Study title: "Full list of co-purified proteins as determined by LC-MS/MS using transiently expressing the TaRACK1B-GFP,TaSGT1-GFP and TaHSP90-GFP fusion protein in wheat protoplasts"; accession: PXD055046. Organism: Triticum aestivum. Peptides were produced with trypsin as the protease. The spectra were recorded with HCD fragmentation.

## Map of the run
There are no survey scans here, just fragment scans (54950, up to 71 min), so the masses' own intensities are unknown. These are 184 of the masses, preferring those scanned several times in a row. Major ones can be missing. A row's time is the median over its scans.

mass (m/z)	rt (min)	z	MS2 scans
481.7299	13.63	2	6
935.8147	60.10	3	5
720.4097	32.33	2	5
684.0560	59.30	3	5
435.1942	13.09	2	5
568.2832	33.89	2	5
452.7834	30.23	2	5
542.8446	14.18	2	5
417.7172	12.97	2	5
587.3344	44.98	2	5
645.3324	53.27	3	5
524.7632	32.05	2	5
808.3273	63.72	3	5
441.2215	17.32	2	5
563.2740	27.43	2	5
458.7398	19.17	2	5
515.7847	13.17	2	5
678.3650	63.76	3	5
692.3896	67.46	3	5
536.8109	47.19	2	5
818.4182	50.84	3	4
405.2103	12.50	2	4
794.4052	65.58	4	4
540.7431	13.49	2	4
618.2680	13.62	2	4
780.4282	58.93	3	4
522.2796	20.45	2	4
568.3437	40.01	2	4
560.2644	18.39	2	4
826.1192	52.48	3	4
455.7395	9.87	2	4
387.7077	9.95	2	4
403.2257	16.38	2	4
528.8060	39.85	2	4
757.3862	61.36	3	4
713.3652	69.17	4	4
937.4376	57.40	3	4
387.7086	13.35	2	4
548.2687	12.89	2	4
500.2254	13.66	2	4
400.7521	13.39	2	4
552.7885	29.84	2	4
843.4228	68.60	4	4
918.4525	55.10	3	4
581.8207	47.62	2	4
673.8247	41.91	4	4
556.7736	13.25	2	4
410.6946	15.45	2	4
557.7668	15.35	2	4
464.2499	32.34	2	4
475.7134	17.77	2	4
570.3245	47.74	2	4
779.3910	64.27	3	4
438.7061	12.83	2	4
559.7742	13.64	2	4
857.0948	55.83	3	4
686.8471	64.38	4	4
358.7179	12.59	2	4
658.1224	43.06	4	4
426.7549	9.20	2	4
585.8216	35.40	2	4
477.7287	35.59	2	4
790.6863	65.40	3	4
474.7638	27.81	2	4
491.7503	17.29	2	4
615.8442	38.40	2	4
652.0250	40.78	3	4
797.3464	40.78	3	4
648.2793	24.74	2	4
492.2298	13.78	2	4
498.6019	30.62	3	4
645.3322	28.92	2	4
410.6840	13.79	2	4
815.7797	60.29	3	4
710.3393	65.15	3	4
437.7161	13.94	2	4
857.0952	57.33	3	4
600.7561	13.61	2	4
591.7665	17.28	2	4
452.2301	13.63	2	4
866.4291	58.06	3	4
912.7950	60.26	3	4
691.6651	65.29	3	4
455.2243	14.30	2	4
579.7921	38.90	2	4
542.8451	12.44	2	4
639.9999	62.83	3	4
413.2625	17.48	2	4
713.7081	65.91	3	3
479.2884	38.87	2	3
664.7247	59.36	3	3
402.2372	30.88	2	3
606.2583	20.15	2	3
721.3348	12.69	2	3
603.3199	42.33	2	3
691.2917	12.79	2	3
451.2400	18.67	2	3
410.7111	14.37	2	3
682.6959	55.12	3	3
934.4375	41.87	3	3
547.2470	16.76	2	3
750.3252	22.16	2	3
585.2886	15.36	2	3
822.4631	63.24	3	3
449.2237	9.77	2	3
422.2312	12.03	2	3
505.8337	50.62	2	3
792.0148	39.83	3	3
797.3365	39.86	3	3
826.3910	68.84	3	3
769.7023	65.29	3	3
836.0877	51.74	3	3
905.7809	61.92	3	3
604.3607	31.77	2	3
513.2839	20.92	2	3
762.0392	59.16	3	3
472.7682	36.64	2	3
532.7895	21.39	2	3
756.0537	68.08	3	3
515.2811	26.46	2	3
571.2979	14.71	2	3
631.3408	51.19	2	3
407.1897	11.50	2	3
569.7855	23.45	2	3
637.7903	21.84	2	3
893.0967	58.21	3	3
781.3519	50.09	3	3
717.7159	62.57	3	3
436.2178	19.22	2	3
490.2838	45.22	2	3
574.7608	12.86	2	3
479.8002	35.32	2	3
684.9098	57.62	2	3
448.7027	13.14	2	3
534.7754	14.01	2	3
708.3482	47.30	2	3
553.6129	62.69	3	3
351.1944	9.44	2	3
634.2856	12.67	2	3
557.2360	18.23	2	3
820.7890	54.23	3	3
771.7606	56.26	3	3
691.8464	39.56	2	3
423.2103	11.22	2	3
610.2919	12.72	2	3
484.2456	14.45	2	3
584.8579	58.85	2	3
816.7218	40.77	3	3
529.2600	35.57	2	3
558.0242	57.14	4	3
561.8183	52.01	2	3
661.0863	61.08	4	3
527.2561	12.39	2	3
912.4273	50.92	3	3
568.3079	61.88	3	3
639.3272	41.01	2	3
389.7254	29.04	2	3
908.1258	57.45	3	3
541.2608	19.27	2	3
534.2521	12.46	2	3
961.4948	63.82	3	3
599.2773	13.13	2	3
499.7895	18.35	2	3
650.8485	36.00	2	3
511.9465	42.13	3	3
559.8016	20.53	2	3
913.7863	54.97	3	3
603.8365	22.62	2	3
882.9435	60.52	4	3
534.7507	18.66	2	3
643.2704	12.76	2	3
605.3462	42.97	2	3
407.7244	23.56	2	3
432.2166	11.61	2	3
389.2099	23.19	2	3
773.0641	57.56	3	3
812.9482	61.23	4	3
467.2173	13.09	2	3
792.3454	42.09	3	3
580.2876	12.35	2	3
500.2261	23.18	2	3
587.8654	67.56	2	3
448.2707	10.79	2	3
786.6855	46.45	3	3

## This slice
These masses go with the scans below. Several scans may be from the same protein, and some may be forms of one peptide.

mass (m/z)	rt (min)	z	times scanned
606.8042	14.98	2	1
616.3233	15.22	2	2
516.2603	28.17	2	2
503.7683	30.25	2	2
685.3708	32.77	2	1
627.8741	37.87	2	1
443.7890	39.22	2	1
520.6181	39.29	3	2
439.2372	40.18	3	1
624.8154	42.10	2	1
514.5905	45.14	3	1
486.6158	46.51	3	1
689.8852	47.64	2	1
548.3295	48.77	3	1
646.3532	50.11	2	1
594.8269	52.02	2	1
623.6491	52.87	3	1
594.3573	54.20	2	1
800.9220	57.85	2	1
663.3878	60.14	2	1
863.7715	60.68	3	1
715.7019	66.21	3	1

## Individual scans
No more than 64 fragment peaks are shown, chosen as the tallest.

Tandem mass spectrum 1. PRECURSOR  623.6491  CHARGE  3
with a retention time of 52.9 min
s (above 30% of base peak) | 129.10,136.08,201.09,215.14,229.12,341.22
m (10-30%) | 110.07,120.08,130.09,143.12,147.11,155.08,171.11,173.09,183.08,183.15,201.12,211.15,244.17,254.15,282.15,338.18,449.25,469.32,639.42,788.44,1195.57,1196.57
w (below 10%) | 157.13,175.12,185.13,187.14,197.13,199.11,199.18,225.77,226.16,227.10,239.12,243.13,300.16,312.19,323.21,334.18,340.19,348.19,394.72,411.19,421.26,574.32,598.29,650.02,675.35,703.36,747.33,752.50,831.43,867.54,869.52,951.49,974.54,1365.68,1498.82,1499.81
Labelled peaks: no assignments
First choice: no reliable match
Several fragments fit a peptide of similar m/z: EAVELPLTHPELYEDIGIKPPK (4+), giving y1+ 147.11 | b2+ 201.09 | y2+ 244.17 | b3+ 300.16 | y3+ 341.22 | y4+ 469.32 | y6+ 639.42 | y13+ 1498.82

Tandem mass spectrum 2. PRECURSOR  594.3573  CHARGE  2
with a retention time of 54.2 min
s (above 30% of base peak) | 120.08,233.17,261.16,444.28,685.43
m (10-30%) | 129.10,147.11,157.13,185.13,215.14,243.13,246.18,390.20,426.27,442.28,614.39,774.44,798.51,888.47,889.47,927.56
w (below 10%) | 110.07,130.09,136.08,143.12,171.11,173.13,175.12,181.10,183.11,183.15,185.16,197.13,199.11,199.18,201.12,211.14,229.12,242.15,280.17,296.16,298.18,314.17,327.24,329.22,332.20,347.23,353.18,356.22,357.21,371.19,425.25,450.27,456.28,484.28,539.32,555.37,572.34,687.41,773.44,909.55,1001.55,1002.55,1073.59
Labelled peaks: y1+ 147.11 | y2+ 246.18 | y3+ 347.23 | y4+ 444.28 | y6+ 614.39 | y7+ 685.43 | y8+ 798.51 | y9+ 927.56 | b2+ 261.16 | b3+ 390.20 | y1-H2O+ 129.10 | y1-NH3+ 130.09 | y3-H2O+ 329.22 | y4-H2O+ 426.27 | y9-H2O+ 909.55 | a2+ 233.17 | internal GI-CO 143.12 | internal LA-CO 157.13 | internal GI 171.11 | internal TV-CO 173.13 | internal PT-H2O 181.10 | internal TV-H2O 183.11 | internal IP-CO 183.15 | internal LA 185.13 | internal PT 199.11 | internal TV 201.12 | internal IP 211.14 | internal LE-CO 215.14 | internal LAG 242.15 | internal LE 243.13 | internal PTV-H2O 280.17 | internal ELA-H2O 296.16 | internal PTV 298.18 | internal ELA 314.17 | internal LEL 356.22 | internal ELAG 371.19 | immonium F 120.08
First choice: FLELAGIPTVK
ID confidence: 0.99
Competing matches: n/a

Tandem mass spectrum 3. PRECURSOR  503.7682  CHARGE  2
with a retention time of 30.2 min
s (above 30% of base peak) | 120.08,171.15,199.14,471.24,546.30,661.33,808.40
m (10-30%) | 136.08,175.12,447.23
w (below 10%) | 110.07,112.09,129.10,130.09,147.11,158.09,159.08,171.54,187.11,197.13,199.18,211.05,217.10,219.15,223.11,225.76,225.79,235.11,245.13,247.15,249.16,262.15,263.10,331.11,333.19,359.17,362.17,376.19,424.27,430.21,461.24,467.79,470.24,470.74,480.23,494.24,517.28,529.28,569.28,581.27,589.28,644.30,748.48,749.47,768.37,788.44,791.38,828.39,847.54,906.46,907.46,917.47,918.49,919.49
Labelled peaks: y1+ 175.12 | y2+ 262.15 | y3+ 376.19 | y4+ 447.23 | y5+ 546.30 | y6+ 661.33 | y7+ 808.40 | y8+ 907.46 | b2+ 199.14 | b4+ 461.24 | y1-NH3+ 158.09 | y2-NH3+ 245.13 | y3-NH3+ 359.17 | y4-NH3+ 430.21 | y5-NH3+ 529.28 | y6-NH3+ 644.30 | y7-NH3+ 791.38 | a2+ 171.15 | internal VF-CO 219.15 | internal FD-CO 235.11 | internal VF 247.15 | internal FD 263.10 | internal VFD 362.17 | immonium R-NH3 112.09 | immonium F 120.08
First choice: VVFDVANSR
ID confidence: 0.99
Competing matches: n/a

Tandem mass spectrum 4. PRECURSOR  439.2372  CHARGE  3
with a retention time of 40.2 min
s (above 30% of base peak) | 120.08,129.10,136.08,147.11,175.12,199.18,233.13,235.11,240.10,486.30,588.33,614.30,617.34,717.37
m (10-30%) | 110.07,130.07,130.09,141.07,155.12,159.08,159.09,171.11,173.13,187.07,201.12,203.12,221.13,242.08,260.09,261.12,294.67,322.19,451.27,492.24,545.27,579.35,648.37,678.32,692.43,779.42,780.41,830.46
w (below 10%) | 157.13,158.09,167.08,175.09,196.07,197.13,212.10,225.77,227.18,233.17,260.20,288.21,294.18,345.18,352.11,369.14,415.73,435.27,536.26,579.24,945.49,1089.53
Labelled peaks: y1+ 175.12 | y2+ 288.21 | y3+ 451.27 | y4+ 588.33 | y4++ 294.67 | y5+ 717.37 | y6+ 830.46 | y6++ 415.73 | y7+ 945.49 | y9+ 1089.53 | y9++ 545.27 | b2+ 227.18 | y1-NH3+ 158.09 | y9-H2O++ 536.26 | a2+ 199.18 | internal GSD-H2O 242.08 | internal GSD 260.09 | immonium H 110.07 | immonium Y 136.08
First choice: LIGSDLEHYIR
ID confidence: 0.50
Competing matches: LIGSDIEHYIR [0.50]
The sequence fits with Ile and with Leu.

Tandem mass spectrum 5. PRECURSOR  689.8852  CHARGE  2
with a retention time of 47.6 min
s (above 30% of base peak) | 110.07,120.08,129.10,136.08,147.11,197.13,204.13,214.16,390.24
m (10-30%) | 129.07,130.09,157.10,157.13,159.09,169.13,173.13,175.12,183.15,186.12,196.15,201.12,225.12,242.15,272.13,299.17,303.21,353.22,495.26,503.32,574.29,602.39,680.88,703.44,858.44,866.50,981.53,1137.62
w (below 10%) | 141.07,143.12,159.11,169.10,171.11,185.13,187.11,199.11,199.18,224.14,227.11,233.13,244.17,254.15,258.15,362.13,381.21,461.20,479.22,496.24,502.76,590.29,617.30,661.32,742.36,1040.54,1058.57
Labelled peaks: y1+ 147.11 | y2+ 204.13 | y3+ 303.21 | y4+ 390.24 | y5+ 503.32 | y6+ 602.39 | y7+ 703.44 | y8+ 866.50 | y9+ 981.53 | y11+ 1137.62 | b2+ 242.15 | b3+ 299.17 | y1-H2O+ 129.10 | y1-NH3+ 130.09 | y2-H2O+ 186.12 | y2-NH3+ 187.11 | b2-H2O+ 224.14 | b2-NH3+ 225.12 | b4-NH3+ 381.21 | b5-H2O+ 495.26 | b5-NH3+ 496.24 | b8-H2O+ 858.44 | b10-H2O+ 1058.57 | a2+ 214.16 | parent-H2O++ 680.88 | internal LG-CO 143.12 | internal GV 157.10 | internal LG 171.11 | internal TV-CO 173.13 | internal TV 201.12 | internal GVD 272.13 | immonium Y 136.08
First choice: QLGVDYTVISVGK
ID confidence: 0.99
Competing matches: n/a

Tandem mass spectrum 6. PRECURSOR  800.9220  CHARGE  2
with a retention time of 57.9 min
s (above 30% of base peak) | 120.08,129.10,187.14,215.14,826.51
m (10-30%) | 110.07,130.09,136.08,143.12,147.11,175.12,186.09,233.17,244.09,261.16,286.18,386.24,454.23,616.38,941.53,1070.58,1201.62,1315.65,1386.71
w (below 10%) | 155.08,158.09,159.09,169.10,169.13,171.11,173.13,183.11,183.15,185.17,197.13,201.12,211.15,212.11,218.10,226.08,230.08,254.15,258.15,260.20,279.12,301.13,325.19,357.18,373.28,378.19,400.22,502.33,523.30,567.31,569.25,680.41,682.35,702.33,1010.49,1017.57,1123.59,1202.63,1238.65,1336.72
Labelled peaks: y1+ 147.11 | y2+ 260.20 | y3+ 373.28 | y4+ 502.33 | y5+ 616.38 | y7+ 826.51 | y8+ 941.53 | y9+ 1070.58 | y10+ 1201.62 | y11+ 1315.65 | y12+ 1386.71 | b2+ 215.14 | b3+ 286.18 | b4+ 400.22 | y1-H2O+ 129.10 | y1-NH3+ 130.09 | b2-H2O+ 197.13 | a2+ 187.14 | internal AN-CO 158.09 | internal PI-CO 183.15 | internal AN 186.09 | internal PI 211.15 | internal NE-H2O 226.08 | internal NE 244.09 | internal INE 357.18 | internal PINE 454.23 | internal PINEI 567.31
First choice: TLANMEDPINEILK
ID confidence: 0.90
Competing matches: n/a

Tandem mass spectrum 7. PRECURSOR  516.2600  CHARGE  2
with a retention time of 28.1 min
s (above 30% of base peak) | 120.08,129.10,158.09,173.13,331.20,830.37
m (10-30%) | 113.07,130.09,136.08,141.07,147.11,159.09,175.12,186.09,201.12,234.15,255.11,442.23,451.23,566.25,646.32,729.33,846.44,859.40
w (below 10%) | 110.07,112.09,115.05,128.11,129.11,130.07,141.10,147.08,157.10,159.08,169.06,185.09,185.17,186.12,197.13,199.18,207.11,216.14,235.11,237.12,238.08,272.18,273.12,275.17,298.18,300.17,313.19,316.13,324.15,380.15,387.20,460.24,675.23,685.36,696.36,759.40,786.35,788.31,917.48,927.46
Labelled peaks: y1+ 147.11 | y2+ 234.15 | y3+ 331.20 | y4+ 460.24 | y5+ 646.32 | y6+ 759.40 | y7+ 846.44 | y8+ 917.48 | b2+ 186.09 | b3+ 273.12 | y1-H2O+ 129.10 | y1-NH3+ 130.09 | y2-H2O+ 216.14 | y3-H2O+ 313.19 | y4-H2O+ 442.23 | b2-NH3+ 169.06 | b3-H2O+ 255.11 | a2+ 158.09 | internal SLW 387.20 | immonium W 159.09
First choice: NASLWEPSK
ID confidence: 0.99
Competing matches: n/a

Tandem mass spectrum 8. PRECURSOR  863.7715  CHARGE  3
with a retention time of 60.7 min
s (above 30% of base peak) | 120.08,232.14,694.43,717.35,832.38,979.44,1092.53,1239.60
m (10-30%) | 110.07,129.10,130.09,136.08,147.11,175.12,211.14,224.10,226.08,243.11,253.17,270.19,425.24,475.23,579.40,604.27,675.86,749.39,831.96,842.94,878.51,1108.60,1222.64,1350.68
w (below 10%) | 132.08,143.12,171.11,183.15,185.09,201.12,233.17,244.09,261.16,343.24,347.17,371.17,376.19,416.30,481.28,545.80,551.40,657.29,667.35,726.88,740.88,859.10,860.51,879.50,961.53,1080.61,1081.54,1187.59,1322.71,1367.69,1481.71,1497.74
Labelled peaks: y1+ 175.12 | y2+ 232.14 | y3+ 347.17 | y4+ 475.23 | y5+ 604.27 | y6+ 717.35 | y7+ 832.38 | y8+ 979.44 | y9+ 1092.53 | y10+ 1239.60 | y12+ 1481.71 | b2+ 270.19 | b5+ 579.40 | b6+ 694.43 | b8+ 878.51 | b10+ 1108.60 | b11+ 1222.64 | b12++ 675.86 | b13++ 749.39 | b2-NH3+ 253.17 | b8-H2O+ 860.51 | b9-H2O++ 481.28 | b10-H2O++ 545.80 | b12-NH3++ 667.35 | b13-NH3++ 740.88 | a5+ 551.40 | a10+ 1080.61 | internal PL-CO 183.15 | internal PS 185.09 | internal PL 211.14 | internal EN-H2O 226.08 | internal FL-CO 233.17 | internal NQ 243.11 | internal EN 244.09 | internal FL 261.16 | internal LFD 376.19 | internal PLVD 425.24 | internal PSTENQ 657.29 | immonium F 120.08
First choice: LRPLVDPSTENQFLFDLEQDGR
ID confidence: 0.99
Competing matches: n/a

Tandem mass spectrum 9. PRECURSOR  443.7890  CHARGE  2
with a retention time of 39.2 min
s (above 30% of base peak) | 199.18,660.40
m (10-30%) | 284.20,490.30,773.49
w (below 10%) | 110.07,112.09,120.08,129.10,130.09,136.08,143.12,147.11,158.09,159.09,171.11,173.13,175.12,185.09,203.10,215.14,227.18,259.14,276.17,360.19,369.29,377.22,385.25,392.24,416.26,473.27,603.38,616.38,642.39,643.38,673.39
Labelled peaks: y1+ 175.12 | y2+ 276.17 | y3+ 377.22 | y4+ 490.30 | y5+ 603.38 | y6+ 660.40 | y7+ 773.49 | b2+ 227.18 | b3+ 284.20 | y1-NH3+ 158.09 | y2-NH3+ 259.14 | y3-NH3+ 360.19 | y4-NH3+ 473.27 | y6-H2O+ 642.39 | y6-NH3+ 643.38 | a2+ 199.18 | internal IG-CO 143.12 | internal IG 171.11 | internal TT-H2O 185.09 | internal TT 203.10 | internal IT 215.14 | internal GLIT 385.25 | immonium R-NH3 112.09
First choice: LIGLITTR
ID confidence: 0.99
Competing matches: n/a

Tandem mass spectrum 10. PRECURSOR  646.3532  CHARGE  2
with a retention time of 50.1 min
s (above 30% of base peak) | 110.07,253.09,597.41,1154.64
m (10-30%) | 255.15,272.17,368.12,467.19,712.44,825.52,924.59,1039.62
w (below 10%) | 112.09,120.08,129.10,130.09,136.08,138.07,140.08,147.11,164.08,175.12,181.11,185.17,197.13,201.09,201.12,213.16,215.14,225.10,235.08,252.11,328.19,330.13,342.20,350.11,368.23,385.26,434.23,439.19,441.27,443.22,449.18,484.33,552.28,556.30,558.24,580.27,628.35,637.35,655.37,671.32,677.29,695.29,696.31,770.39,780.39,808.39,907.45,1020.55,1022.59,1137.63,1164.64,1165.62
Labelled peaks: y1+ 175.12 | y2+ 272.17 | y3+ 385.26 | y4+ 484.33 | y5+ 597.41 | y6+ 712.44 | y7+ 825.52 | y8+ 924.59 | y9+ 1039.62 | y10+ 1154.64 | b2+ 253.09 | b3+ 368.12 | b4+ 467.19 | b5+ 580.27 | b6+ 695.29 | b7+ 808.39 | b8+ 907.45 | y2-NH3+ 255.15 | y3-NH3+ 368.23 | y9-NH3+ 1022.59 | y10-NH3+ 1137.63 | b2-H2O+ 235.08 | b3-H2O+ 350.11 | b4-H2O+ 449.18 | b6-H2O+ 677.29 | a2+ 225.10 | a4+ 439.19 | a5+ 552.28 | a7+ 780.39 | parent-H2O++ 637.35 | internal VI-CO 185.17 | internal VI 213.16 | internal DVI 328.19 | internal DDV 330.13 | internal IDL 342.20 | internal VIDL 441.27 | internal DDVI 443.22 | immonium H 110.07 | immonium R-NH3 112.09
First choice: HDDVIDLVIPR
ID confidence: 0.99
Competing matches: n/a

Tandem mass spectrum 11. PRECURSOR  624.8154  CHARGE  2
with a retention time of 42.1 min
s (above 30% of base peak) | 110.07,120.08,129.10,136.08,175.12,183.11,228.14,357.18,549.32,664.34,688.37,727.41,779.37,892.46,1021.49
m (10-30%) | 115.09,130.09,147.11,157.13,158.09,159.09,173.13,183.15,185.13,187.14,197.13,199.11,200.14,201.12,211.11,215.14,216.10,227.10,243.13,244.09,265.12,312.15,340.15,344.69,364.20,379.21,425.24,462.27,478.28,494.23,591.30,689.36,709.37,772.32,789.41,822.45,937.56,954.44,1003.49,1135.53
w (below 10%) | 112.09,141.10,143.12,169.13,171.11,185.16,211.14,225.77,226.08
Labelled peaks: y1+ 175.12 | y3+ 379.21 | y4+ 478.28 | y5+ 549.32 | y6+ 664.34 | y7+ 779.37 | y8+ 892.46 | y9+ 1021.49 | y10+ 1135.53 | b2+ 228.14 | b3+ 357.18 | y1-NH3+ 158.09 | y9-H2O+ 1003.49 | b2-NH3+ 211.11 | b3-NH3+ 340.15 | a2+ 200.14 | internal AV-CO 143.12 | internal AV 171.11 | internal EL-CO 215.14 | internal NE-CO 216.10 | internal NE-H2O 226.08 | internal EL 243.13 | internal NE 244.09 | immonium R-NH3 112.09 | immonium F 120.08
First choice: LNELDDAVGFR
ID confidence: 0.99
Competing matches: n/a

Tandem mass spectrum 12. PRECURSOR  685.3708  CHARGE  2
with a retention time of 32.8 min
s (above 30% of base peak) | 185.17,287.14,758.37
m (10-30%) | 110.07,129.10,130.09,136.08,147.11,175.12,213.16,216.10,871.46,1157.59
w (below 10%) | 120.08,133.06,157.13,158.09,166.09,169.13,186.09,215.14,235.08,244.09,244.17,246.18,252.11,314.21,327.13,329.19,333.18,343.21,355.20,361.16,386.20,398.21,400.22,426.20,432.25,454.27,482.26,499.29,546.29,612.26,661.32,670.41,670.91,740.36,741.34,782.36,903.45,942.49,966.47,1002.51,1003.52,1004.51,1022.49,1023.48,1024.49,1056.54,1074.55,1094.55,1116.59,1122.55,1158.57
Labelled peaks: y1+ 147.11 | y3+ 333.18 | y4+ 432.25 | y5+ 546.29 | y6+ 661.32 | y7+ 758.37 | y8+ 871.46 | y9+ 942.49 | y10+ 1056.54 | y11+ 1157.59 | b2+ 213.16 | b3+ 314.21 | b5+ 499.29 | y1-H2O+ 129.10 | y1-NH3+ 130.09 | y7-H2O+ 740.36 | y7-NH3+ 741.34 | b5-NH3+ 482.26 | a2+ 185.17 | internal NA-CO 158.09 | internal NA 186.09 | internal IT 215.14 | internal TN 216.10 | internal TNA 287.14 | internal PDN 327.13 | internal ITN 329.19 | internal ITNA 400.22 | internal PDNV 426.20 | internal PDNVGE 612.26
First choice: VITNAIPDNVGEK
ID confidence: 0.99
Competing matches: n/a

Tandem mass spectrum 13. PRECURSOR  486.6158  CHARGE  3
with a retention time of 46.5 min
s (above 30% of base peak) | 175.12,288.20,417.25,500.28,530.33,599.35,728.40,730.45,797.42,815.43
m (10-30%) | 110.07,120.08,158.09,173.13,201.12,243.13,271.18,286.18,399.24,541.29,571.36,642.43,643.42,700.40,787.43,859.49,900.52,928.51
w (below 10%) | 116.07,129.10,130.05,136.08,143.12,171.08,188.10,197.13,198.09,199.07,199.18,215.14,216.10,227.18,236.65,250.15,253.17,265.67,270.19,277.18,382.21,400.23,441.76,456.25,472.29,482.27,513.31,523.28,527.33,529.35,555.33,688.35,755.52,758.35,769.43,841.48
Labelled peaks: y1+ 175.12 | y2+ 288.20 | y3+ 417.25 | y4+ 530.33 | y4++ 265.67 | y5+ 643.42 | y6+ 730.45 | y7+ 859.49 | b2+ 270.19 | b3+ 399.24 | b4+ 500.28 | b5+ 599.35 | b6+ 728.40 | b7+ 815.43 | b8+ 928.51 | y1-NH3+ 158.09 | y2-NH3+ 271.18 | y4-NH3+ 513.31 | y7-H2O+ 841.48 | b2-NH3+ 253.17 | b3-NH3+ 382.21 | b4-H2O+ 482.27 | b7-H2O+ 797.42 | a4+ 472.29 | a5+ 571.36 | a6+ 700.40 | a7+ 787.43 | a8+ 900.52 | internal TV-CO 173.13 | internal LL-CO 199.18 | internal TV 201.12 | internal LE-CO 215.14 | internal LL 227.18 | internal LE 243.13
First choice: LRETVESLLELR
ID confidence: 0.99
Competing matches: n/a

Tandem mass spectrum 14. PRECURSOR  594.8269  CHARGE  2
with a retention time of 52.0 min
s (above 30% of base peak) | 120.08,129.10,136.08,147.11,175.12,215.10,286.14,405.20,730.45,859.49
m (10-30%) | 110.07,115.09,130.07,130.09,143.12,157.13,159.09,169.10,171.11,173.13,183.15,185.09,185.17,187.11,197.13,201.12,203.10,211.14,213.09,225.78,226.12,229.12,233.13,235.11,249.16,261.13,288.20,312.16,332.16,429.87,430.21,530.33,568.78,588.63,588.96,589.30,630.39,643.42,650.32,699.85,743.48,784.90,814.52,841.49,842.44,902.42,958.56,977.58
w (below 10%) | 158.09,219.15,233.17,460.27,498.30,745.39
Compared with scan 13, the neutral mass is about 269.19 Da lighter. Recurring here: that scan's y1+, y2+, y4+, y5+, y6+ and y7+.
Labelled peaks: y1+ 175.12 | y2+ 288.20 | y4+ 530.33 | y5+ 643.42 | y6+ 730.45 | y7+ 859.49 | y8+ 958.56 | y1-NH3+ 158.09 | y7-H2O+ 841.49 | b2-H2O+ 213.09 | b3-H2O+ 312.16 | a2+ 203.10
First choice: ETVESLLELR
ID confidence: 0.99
Competing matches: n/a

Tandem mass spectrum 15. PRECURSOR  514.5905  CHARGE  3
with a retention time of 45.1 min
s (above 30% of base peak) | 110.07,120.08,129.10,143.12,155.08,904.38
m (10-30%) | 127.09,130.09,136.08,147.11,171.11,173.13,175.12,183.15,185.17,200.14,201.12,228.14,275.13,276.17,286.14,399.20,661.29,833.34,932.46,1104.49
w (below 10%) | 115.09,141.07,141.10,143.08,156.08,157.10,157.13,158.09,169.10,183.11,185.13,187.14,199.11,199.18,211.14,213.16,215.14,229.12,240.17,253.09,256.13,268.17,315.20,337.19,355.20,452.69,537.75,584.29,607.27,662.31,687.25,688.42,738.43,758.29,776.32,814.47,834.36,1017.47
Labelled peaks: y1+ 147.11 | y3+ 399.20 | y5+ 661.29 | y6+ 776.32 | y7+ 833.34 | y8+ 904.38 | y8++ 452.69 | y9+ 1017.47 | y10+ 1104.49 | b2+ 171.11 | b3+ 228.14 | y1-H2O+ 129.10 | y1-NH3+ 130.09 | a2+ 143.12 | a3+ 200.14 | internal GP-CO 127.09 | internal GP 155.08 | internal LA-CO 157.13 | internal IS-CO 173.13 | internal IS-H2O 183.11 | internal PI-CO 183.15 | internal LA 185.13 | internal IS 201.12 | internal PI 211.14 | internal DH 253.09 | internal LGP 268.17 | internal GPIS 355.20 | immonium H 110.07 | immonium F 120.08
First choice: GLGPISLAGDFDHDK
ID confidence: 0.99
Competing matches: n/a

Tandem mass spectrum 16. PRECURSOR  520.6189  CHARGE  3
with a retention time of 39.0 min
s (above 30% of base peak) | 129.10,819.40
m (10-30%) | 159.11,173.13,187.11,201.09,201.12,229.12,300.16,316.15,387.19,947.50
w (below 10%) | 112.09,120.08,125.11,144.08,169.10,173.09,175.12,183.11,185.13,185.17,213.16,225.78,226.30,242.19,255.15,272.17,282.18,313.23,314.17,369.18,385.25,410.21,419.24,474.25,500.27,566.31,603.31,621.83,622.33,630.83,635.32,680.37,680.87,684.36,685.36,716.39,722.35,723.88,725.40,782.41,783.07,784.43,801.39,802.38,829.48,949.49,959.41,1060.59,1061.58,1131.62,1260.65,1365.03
Labelled peaks: y1+ 175.12 | y2+ 272.17 | y11+ 1131.62 | y11++ 566.31 | y12+ 1260.65 | y12++ 630.83 | y14++ 723.88 | b2+ 213.16 | b5+ 500.27 | y2-NH3+ 255.15 | y12-H2O++ 621.83 | y12-NH3++ 622.33 | b3-H2O+ 282.18 | b14-H2O++ 684.36 | a2+ 185.17 | immonium R-NH3 112.09
First choice: IVSEASSSSSPKKPR
ID confidence: 0.90
Competing matches: n/a

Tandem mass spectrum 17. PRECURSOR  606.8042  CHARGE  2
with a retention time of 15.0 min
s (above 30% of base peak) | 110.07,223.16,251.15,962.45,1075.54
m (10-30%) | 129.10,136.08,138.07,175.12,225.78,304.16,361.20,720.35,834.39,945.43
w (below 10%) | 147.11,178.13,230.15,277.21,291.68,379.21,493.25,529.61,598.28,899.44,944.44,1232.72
Labelled peaks: y1+ 175.12 | y2+ 304.16 | y6+ 720.35 | y7+ 834.39 | y8+ 962.45 | y9+ 1075.54 | b2+ 251.15 | b3+ 379.21 | b4+ 493.25 | y8-H2O+ 944.44 | y8-NH3+ 945.43 | b3-H2O+ 361.20 | a2+ 223.16 | parent-NH3++ 598.28 | immonium H 110.07
First choice: HLQNLSSEER
ID confidence: 0.95
Competing matches: n/a

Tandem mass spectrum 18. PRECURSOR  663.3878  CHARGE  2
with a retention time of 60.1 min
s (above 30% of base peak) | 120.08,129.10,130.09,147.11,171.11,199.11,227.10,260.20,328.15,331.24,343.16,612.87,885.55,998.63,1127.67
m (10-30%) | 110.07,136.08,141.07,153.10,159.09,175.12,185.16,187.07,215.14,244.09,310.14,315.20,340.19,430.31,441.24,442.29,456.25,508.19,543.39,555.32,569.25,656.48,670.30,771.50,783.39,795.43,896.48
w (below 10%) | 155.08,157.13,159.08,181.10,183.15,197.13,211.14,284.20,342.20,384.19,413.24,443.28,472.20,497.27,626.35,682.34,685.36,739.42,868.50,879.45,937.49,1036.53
Labelled peaks: y1+ 147.11 | y2+ 260.20 | y3+ 331.24 | y4+ 430.31 | y5+ 543.39 | y6+ 656.48 | y7+ 771.50 | y8+ 885.55 | y8++ 443.28 | y9+ 998.63 | y10+ 1127.67 | y11++ 612.87 | b2+ 199.11 | b3+ 328.15 | b4+ 441.24 | b6+ 670.30 | b7+ 783.39 | b8+ 896.48 | y1-H2O+ 129.10 | y1-NH3+ 130.09 | b2-H2O+ 181.10 | b3-H2O+ 310.14 | b8-NH3+ 879.45 | a2+ 171.11 | a4+ 413.24 | internal PE 227.10 | internal LVA 284.20 | internal PEL 340.19 | internal DIL 342.20 | internal LND 343.16 | internal LNDI 456.25 | internal ELND 472.20 | internal PELNDI 682.34
First choice: TPELNDILVALK
ID confidence: 0.99
Competing matches: n/a

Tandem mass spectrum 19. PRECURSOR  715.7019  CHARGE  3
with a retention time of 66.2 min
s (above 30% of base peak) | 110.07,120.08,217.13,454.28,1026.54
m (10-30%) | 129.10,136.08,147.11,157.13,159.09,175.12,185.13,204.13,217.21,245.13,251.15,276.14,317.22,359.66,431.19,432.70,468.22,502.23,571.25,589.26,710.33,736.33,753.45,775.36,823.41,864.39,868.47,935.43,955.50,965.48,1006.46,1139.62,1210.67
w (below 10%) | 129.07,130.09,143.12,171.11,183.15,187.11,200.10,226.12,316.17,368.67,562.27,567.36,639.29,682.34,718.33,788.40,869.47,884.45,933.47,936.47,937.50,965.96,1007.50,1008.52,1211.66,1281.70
Labelled peaks: y1+ 147.11 | y2+ 204.13 | y3+ 317.22 | y4+ 454.28 | y5+ 567.36 | y6+ 753.45 | y7+ 868.47 | y8+ 955.50 | y9+ 1026.54 | y10+ 1139.62 | y11+ 1210.67 | y12+ 1281.70 | b2+ 245.13 | b3+ 316.17 | b4+ 431.19 | b5+ 502.23 | b6+ 589.26 | b7+ 736.33 | b8+ 864.39 | b9+ 935.43 | b10+ 1006.46 | y1-H2O+ 129.10 | y1-NH3+ 130.09 | y2-NH3+ 187.11 | y8-H2O+ 937.50 | y9-H2O+ 1008.52 | b6-H2O+ 571.25 | b7-H2O+ 718.33 | a2+ 217.13 | internal LG-CO 143.12 | internal AL-CO 157.13 | internal LG 171.11 | internal AL 185.13 | internal QA 200.10 | internal LH 251.15 | internal FQ 276.14 | immonium H 110.07 | immonium F 120.08 | immonium W 159.09
First choice: PFADASFQAALASDWLHLGK
ID confidence: 0.90
Competing matches: n/a

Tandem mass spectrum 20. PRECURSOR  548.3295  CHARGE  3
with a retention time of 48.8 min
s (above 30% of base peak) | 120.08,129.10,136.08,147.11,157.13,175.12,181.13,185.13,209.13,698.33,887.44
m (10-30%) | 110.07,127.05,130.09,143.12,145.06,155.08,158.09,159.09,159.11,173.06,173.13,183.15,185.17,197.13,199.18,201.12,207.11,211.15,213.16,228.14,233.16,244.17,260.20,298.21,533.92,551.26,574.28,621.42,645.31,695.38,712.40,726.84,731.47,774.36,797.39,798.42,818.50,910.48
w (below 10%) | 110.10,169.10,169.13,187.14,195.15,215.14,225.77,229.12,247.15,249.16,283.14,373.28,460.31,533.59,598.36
Labelled peaks: y1+ 147.11 | y2+ 260.20 | y3+ 373.28 | y3++ 187.14 | y4+ 460.31 | y7+ 731.47 | y8+ 818.50 | b5+ 598.36 | b6+ 712.40 | y1-H2O+ 129.10 | y1-NH3+ 130.09 | b6-NH3+ 695.38
First choice: KLVQENISSALSILK
ID confidence: 0.99
Competing matches: n/a

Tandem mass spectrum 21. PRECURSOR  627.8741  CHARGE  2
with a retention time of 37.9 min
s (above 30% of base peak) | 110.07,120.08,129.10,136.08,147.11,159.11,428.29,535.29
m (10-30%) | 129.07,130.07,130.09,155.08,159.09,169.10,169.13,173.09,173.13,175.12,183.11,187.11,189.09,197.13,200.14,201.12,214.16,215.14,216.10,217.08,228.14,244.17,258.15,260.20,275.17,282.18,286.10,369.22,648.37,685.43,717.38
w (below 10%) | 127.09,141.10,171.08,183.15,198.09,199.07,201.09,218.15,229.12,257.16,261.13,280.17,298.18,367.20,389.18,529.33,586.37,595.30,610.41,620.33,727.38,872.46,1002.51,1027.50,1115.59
Labelled peaks: y1+ 147.11 | y2+ 218.15 | y4+ 428.29 | y7+ 685.43 | y1-H2O+ 129.10 | y1-NH3+ 130.09 | y2-H2O+ 200.14 | y2-NH3+ 201.12 | a2+ 214.16
First choice: QLNTIVSAPIAK
ID confidence: 0.60
Competing matches: n/a

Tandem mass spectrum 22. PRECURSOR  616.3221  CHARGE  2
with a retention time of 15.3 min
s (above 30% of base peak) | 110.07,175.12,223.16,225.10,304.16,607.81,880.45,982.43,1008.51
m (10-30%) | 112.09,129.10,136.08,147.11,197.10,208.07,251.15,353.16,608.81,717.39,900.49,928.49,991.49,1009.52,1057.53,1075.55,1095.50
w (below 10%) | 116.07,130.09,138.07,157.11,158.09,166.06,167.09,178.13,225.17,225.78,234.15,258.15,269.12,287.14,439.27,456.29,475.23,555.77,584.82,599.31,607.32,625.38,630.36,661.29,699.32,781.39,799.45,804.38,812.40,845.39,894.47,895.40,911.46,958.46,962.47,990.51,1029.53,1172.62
Labelled peaks: y1+ 175.12 | y2+ 304.16 | y8+ 962.47 | y9+ 1075.55 | b5+ 625.38 | b7+ 799.45 | b8+ 928.49 | b9+ 1057.53 | y1-H2O+ 157.11 | y1-NH3+ 158.09 | y2-NH3+ 287.14 | b8-NH3+ 911.46 | a8+ 900.49 | parent-H2O++ 607.32 | parent-NH3++ 607.81 | immonium R-NH3 112.09
First choice: RLQNLSSEER
ID confidence: 0.99
Competing matches: n/a

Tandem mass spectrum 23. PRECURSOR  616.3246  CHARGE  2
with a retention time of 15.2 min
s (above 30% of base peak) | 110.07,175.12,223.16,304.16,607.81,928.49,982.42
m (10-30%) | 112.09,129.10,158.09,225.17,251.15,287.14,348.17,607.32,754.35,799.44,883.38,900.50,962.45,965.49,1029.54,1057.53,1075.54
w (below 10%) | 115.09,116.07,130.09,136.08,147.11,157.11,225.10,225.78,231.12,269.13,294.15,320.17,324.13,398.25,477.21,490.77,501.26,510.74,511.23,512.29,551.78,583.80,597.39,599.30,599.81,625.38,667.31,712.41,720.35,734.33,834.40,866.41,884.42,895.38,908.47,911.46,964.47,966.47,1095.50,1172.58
Same precursor as scan 22 and at about the same time. Recurring here: scan 22's b5+, b7+, b8+, b9+, y1+, y2+, y8+ and y9+.
Labelled peaks: y1+ 175.12 | y2+ 304.16 | y6+ 720.35 | y7+ 834.40 | y8+ 962.45 | y9+ 1075.54 | b3+ 398.25 | b4+ 512.29 | b5+ 625.38 | b6+ 712.41 | b7+ 799.44 | b8+ 928.49 | b9+ 1057.53 | y1-H2O+ 157.11 | y1-NH3+ 158.09 | y2-NH3+ 287.14 | b8-NH3+ 911.46 | a8+ 900.50 | a9+ 1029.54 | parent-H2O++ 607.32 | parent-NH3++ 607.81 | immonium R-NH3 112.09
First choice: RLQNLSSEER
ID confidence: 0.99
Competing matches: n/a

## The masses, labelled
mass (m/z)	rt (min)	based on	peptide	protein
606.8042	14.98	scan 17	HLQNLSSEER	a variant or close relative of Delta-1-pyrroline-5-carboxylate synthase (A0A9R1DEG4)
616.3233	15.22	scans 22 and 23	RLQNLSSEER	Delta-1-pyrroline-5-carboxylate synthase (A0A9R1DEG4)
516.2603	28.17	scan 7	NASLWEPSK	Delta-1-pyrroline-5-carboxylate synthase (A0A9R1DEG4)
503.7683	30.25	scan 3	VVFDVANSR	Peptidase A1 domain-containing protein (A0A9R1G685)
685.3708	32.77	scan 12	VITNAIPDNVGEK	Delta-1-pyrroline-5-carboxylate synthase (A0A9R1DEG4)
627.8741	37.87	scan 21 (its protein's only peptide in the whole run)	QLNTIVSAPIAK (uncertain)	Enhancer of mRNA-decapping protein 4 WD40 repeat region domain-containing protein (A0A9R1MIR6), if the peptide is right (rests on one peptide)
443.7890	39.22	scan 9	LIGLITTR	Delta-1-pyrroline-5-carboxylate synthase (A0A9R1DEG4)
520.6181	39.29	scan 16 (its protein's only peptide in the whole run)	IVSEASSSSSPKKPR	Uncharacterized protein (A0A9R1IKW0) (rests on one peptide)
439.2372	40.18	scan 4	LIGSDLEHYIR (I or L uncertain)	-
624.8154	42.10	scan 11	LNELDDAVGFR	Uncharacterized protein (A0A9R1EW14)
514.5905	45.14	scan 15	GLGPISLAGDFDHDK	Chloroplast inner envelope protein (A0A3B5ZUP0)
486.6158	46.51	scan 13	LRETVESLLELR	Delta-1-pyrroline-5-carboxylate synthase (A0A9R1DEG4)
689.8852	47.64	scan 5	QLGVDYTVISVGK	F-ATPase gamma subunit (A0A9R1JFF2)
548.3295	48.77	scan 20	KLVQENISSALSILK	Chloroplast inner envelope protein (A0A3B5ZUP0)
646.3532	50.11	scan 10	HDDVIDLVIPR	Delta-1-pyrroline-5-carboxylate synthase (A0A9R1DEG4)
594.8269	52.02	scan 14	ETVESLLELR	Delta-1-pyrroline-5-carboxylate synthase (A0A9R1DEG4)
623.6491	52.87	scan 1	not assigned	-
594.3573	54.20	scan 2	FLELAGIPTVK	F-ATPase gamma subunit (A0A9R1JFF2)
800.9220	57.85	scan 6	TLANMEDPINEILK	Delta-1-pyrroline-5-carboxylate synthase (A0A9R1DEG4)
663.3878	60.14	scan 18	TPELNDILVALK	Delta-1-pyrroline-5-carboxylate synthase (A0A9R1DEG4)
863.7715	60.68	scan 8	LRPLVDPSTENQFLFDLEQDGR	Uncharacterized protein (A0A9R1EW14)
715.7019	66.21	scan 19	PFADASFQAALASDWLHLGK	Peptidase A1 domain-containing protein (A0A9R1G685)

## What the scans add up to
- Scans 2 and 5: 2 peptides of F-ATPase gamma subunit (CAMPLR22A2D_LOCUS2148, A0A9R1JFF2). These scans cover residues 144-156 and 173-183 of its 359 residues.
- Scans 3 and 19: 2 peptides of Peptidase A1 domain-containing protein (CFC21_050813, A0A9R1G685). These scans cover residues 163-182 and 414-422 of its 431 residues.
- Scans 6, 7, 9, 10, 12, 13, 14, 17, 18, 22 and 23: 10 peptides of Delta-1-pyrroline-5-carboxylate synthase (LOC123135734, A0A9R1DEG4) or of its close relatives.
- Scans 8 and 11: 2 peptides of Uncharacterized protein (CFC21_030639, A0A9R1EW14). These scans cover residues 241-251 and 338-359 of its 613 residues.
- Scans 15 and 20: 2 peptides of Chloroplast inner envelope protein (A0A3B5ZUP0). These scans cover residues 316-330 and 371-385 of its 446 residues.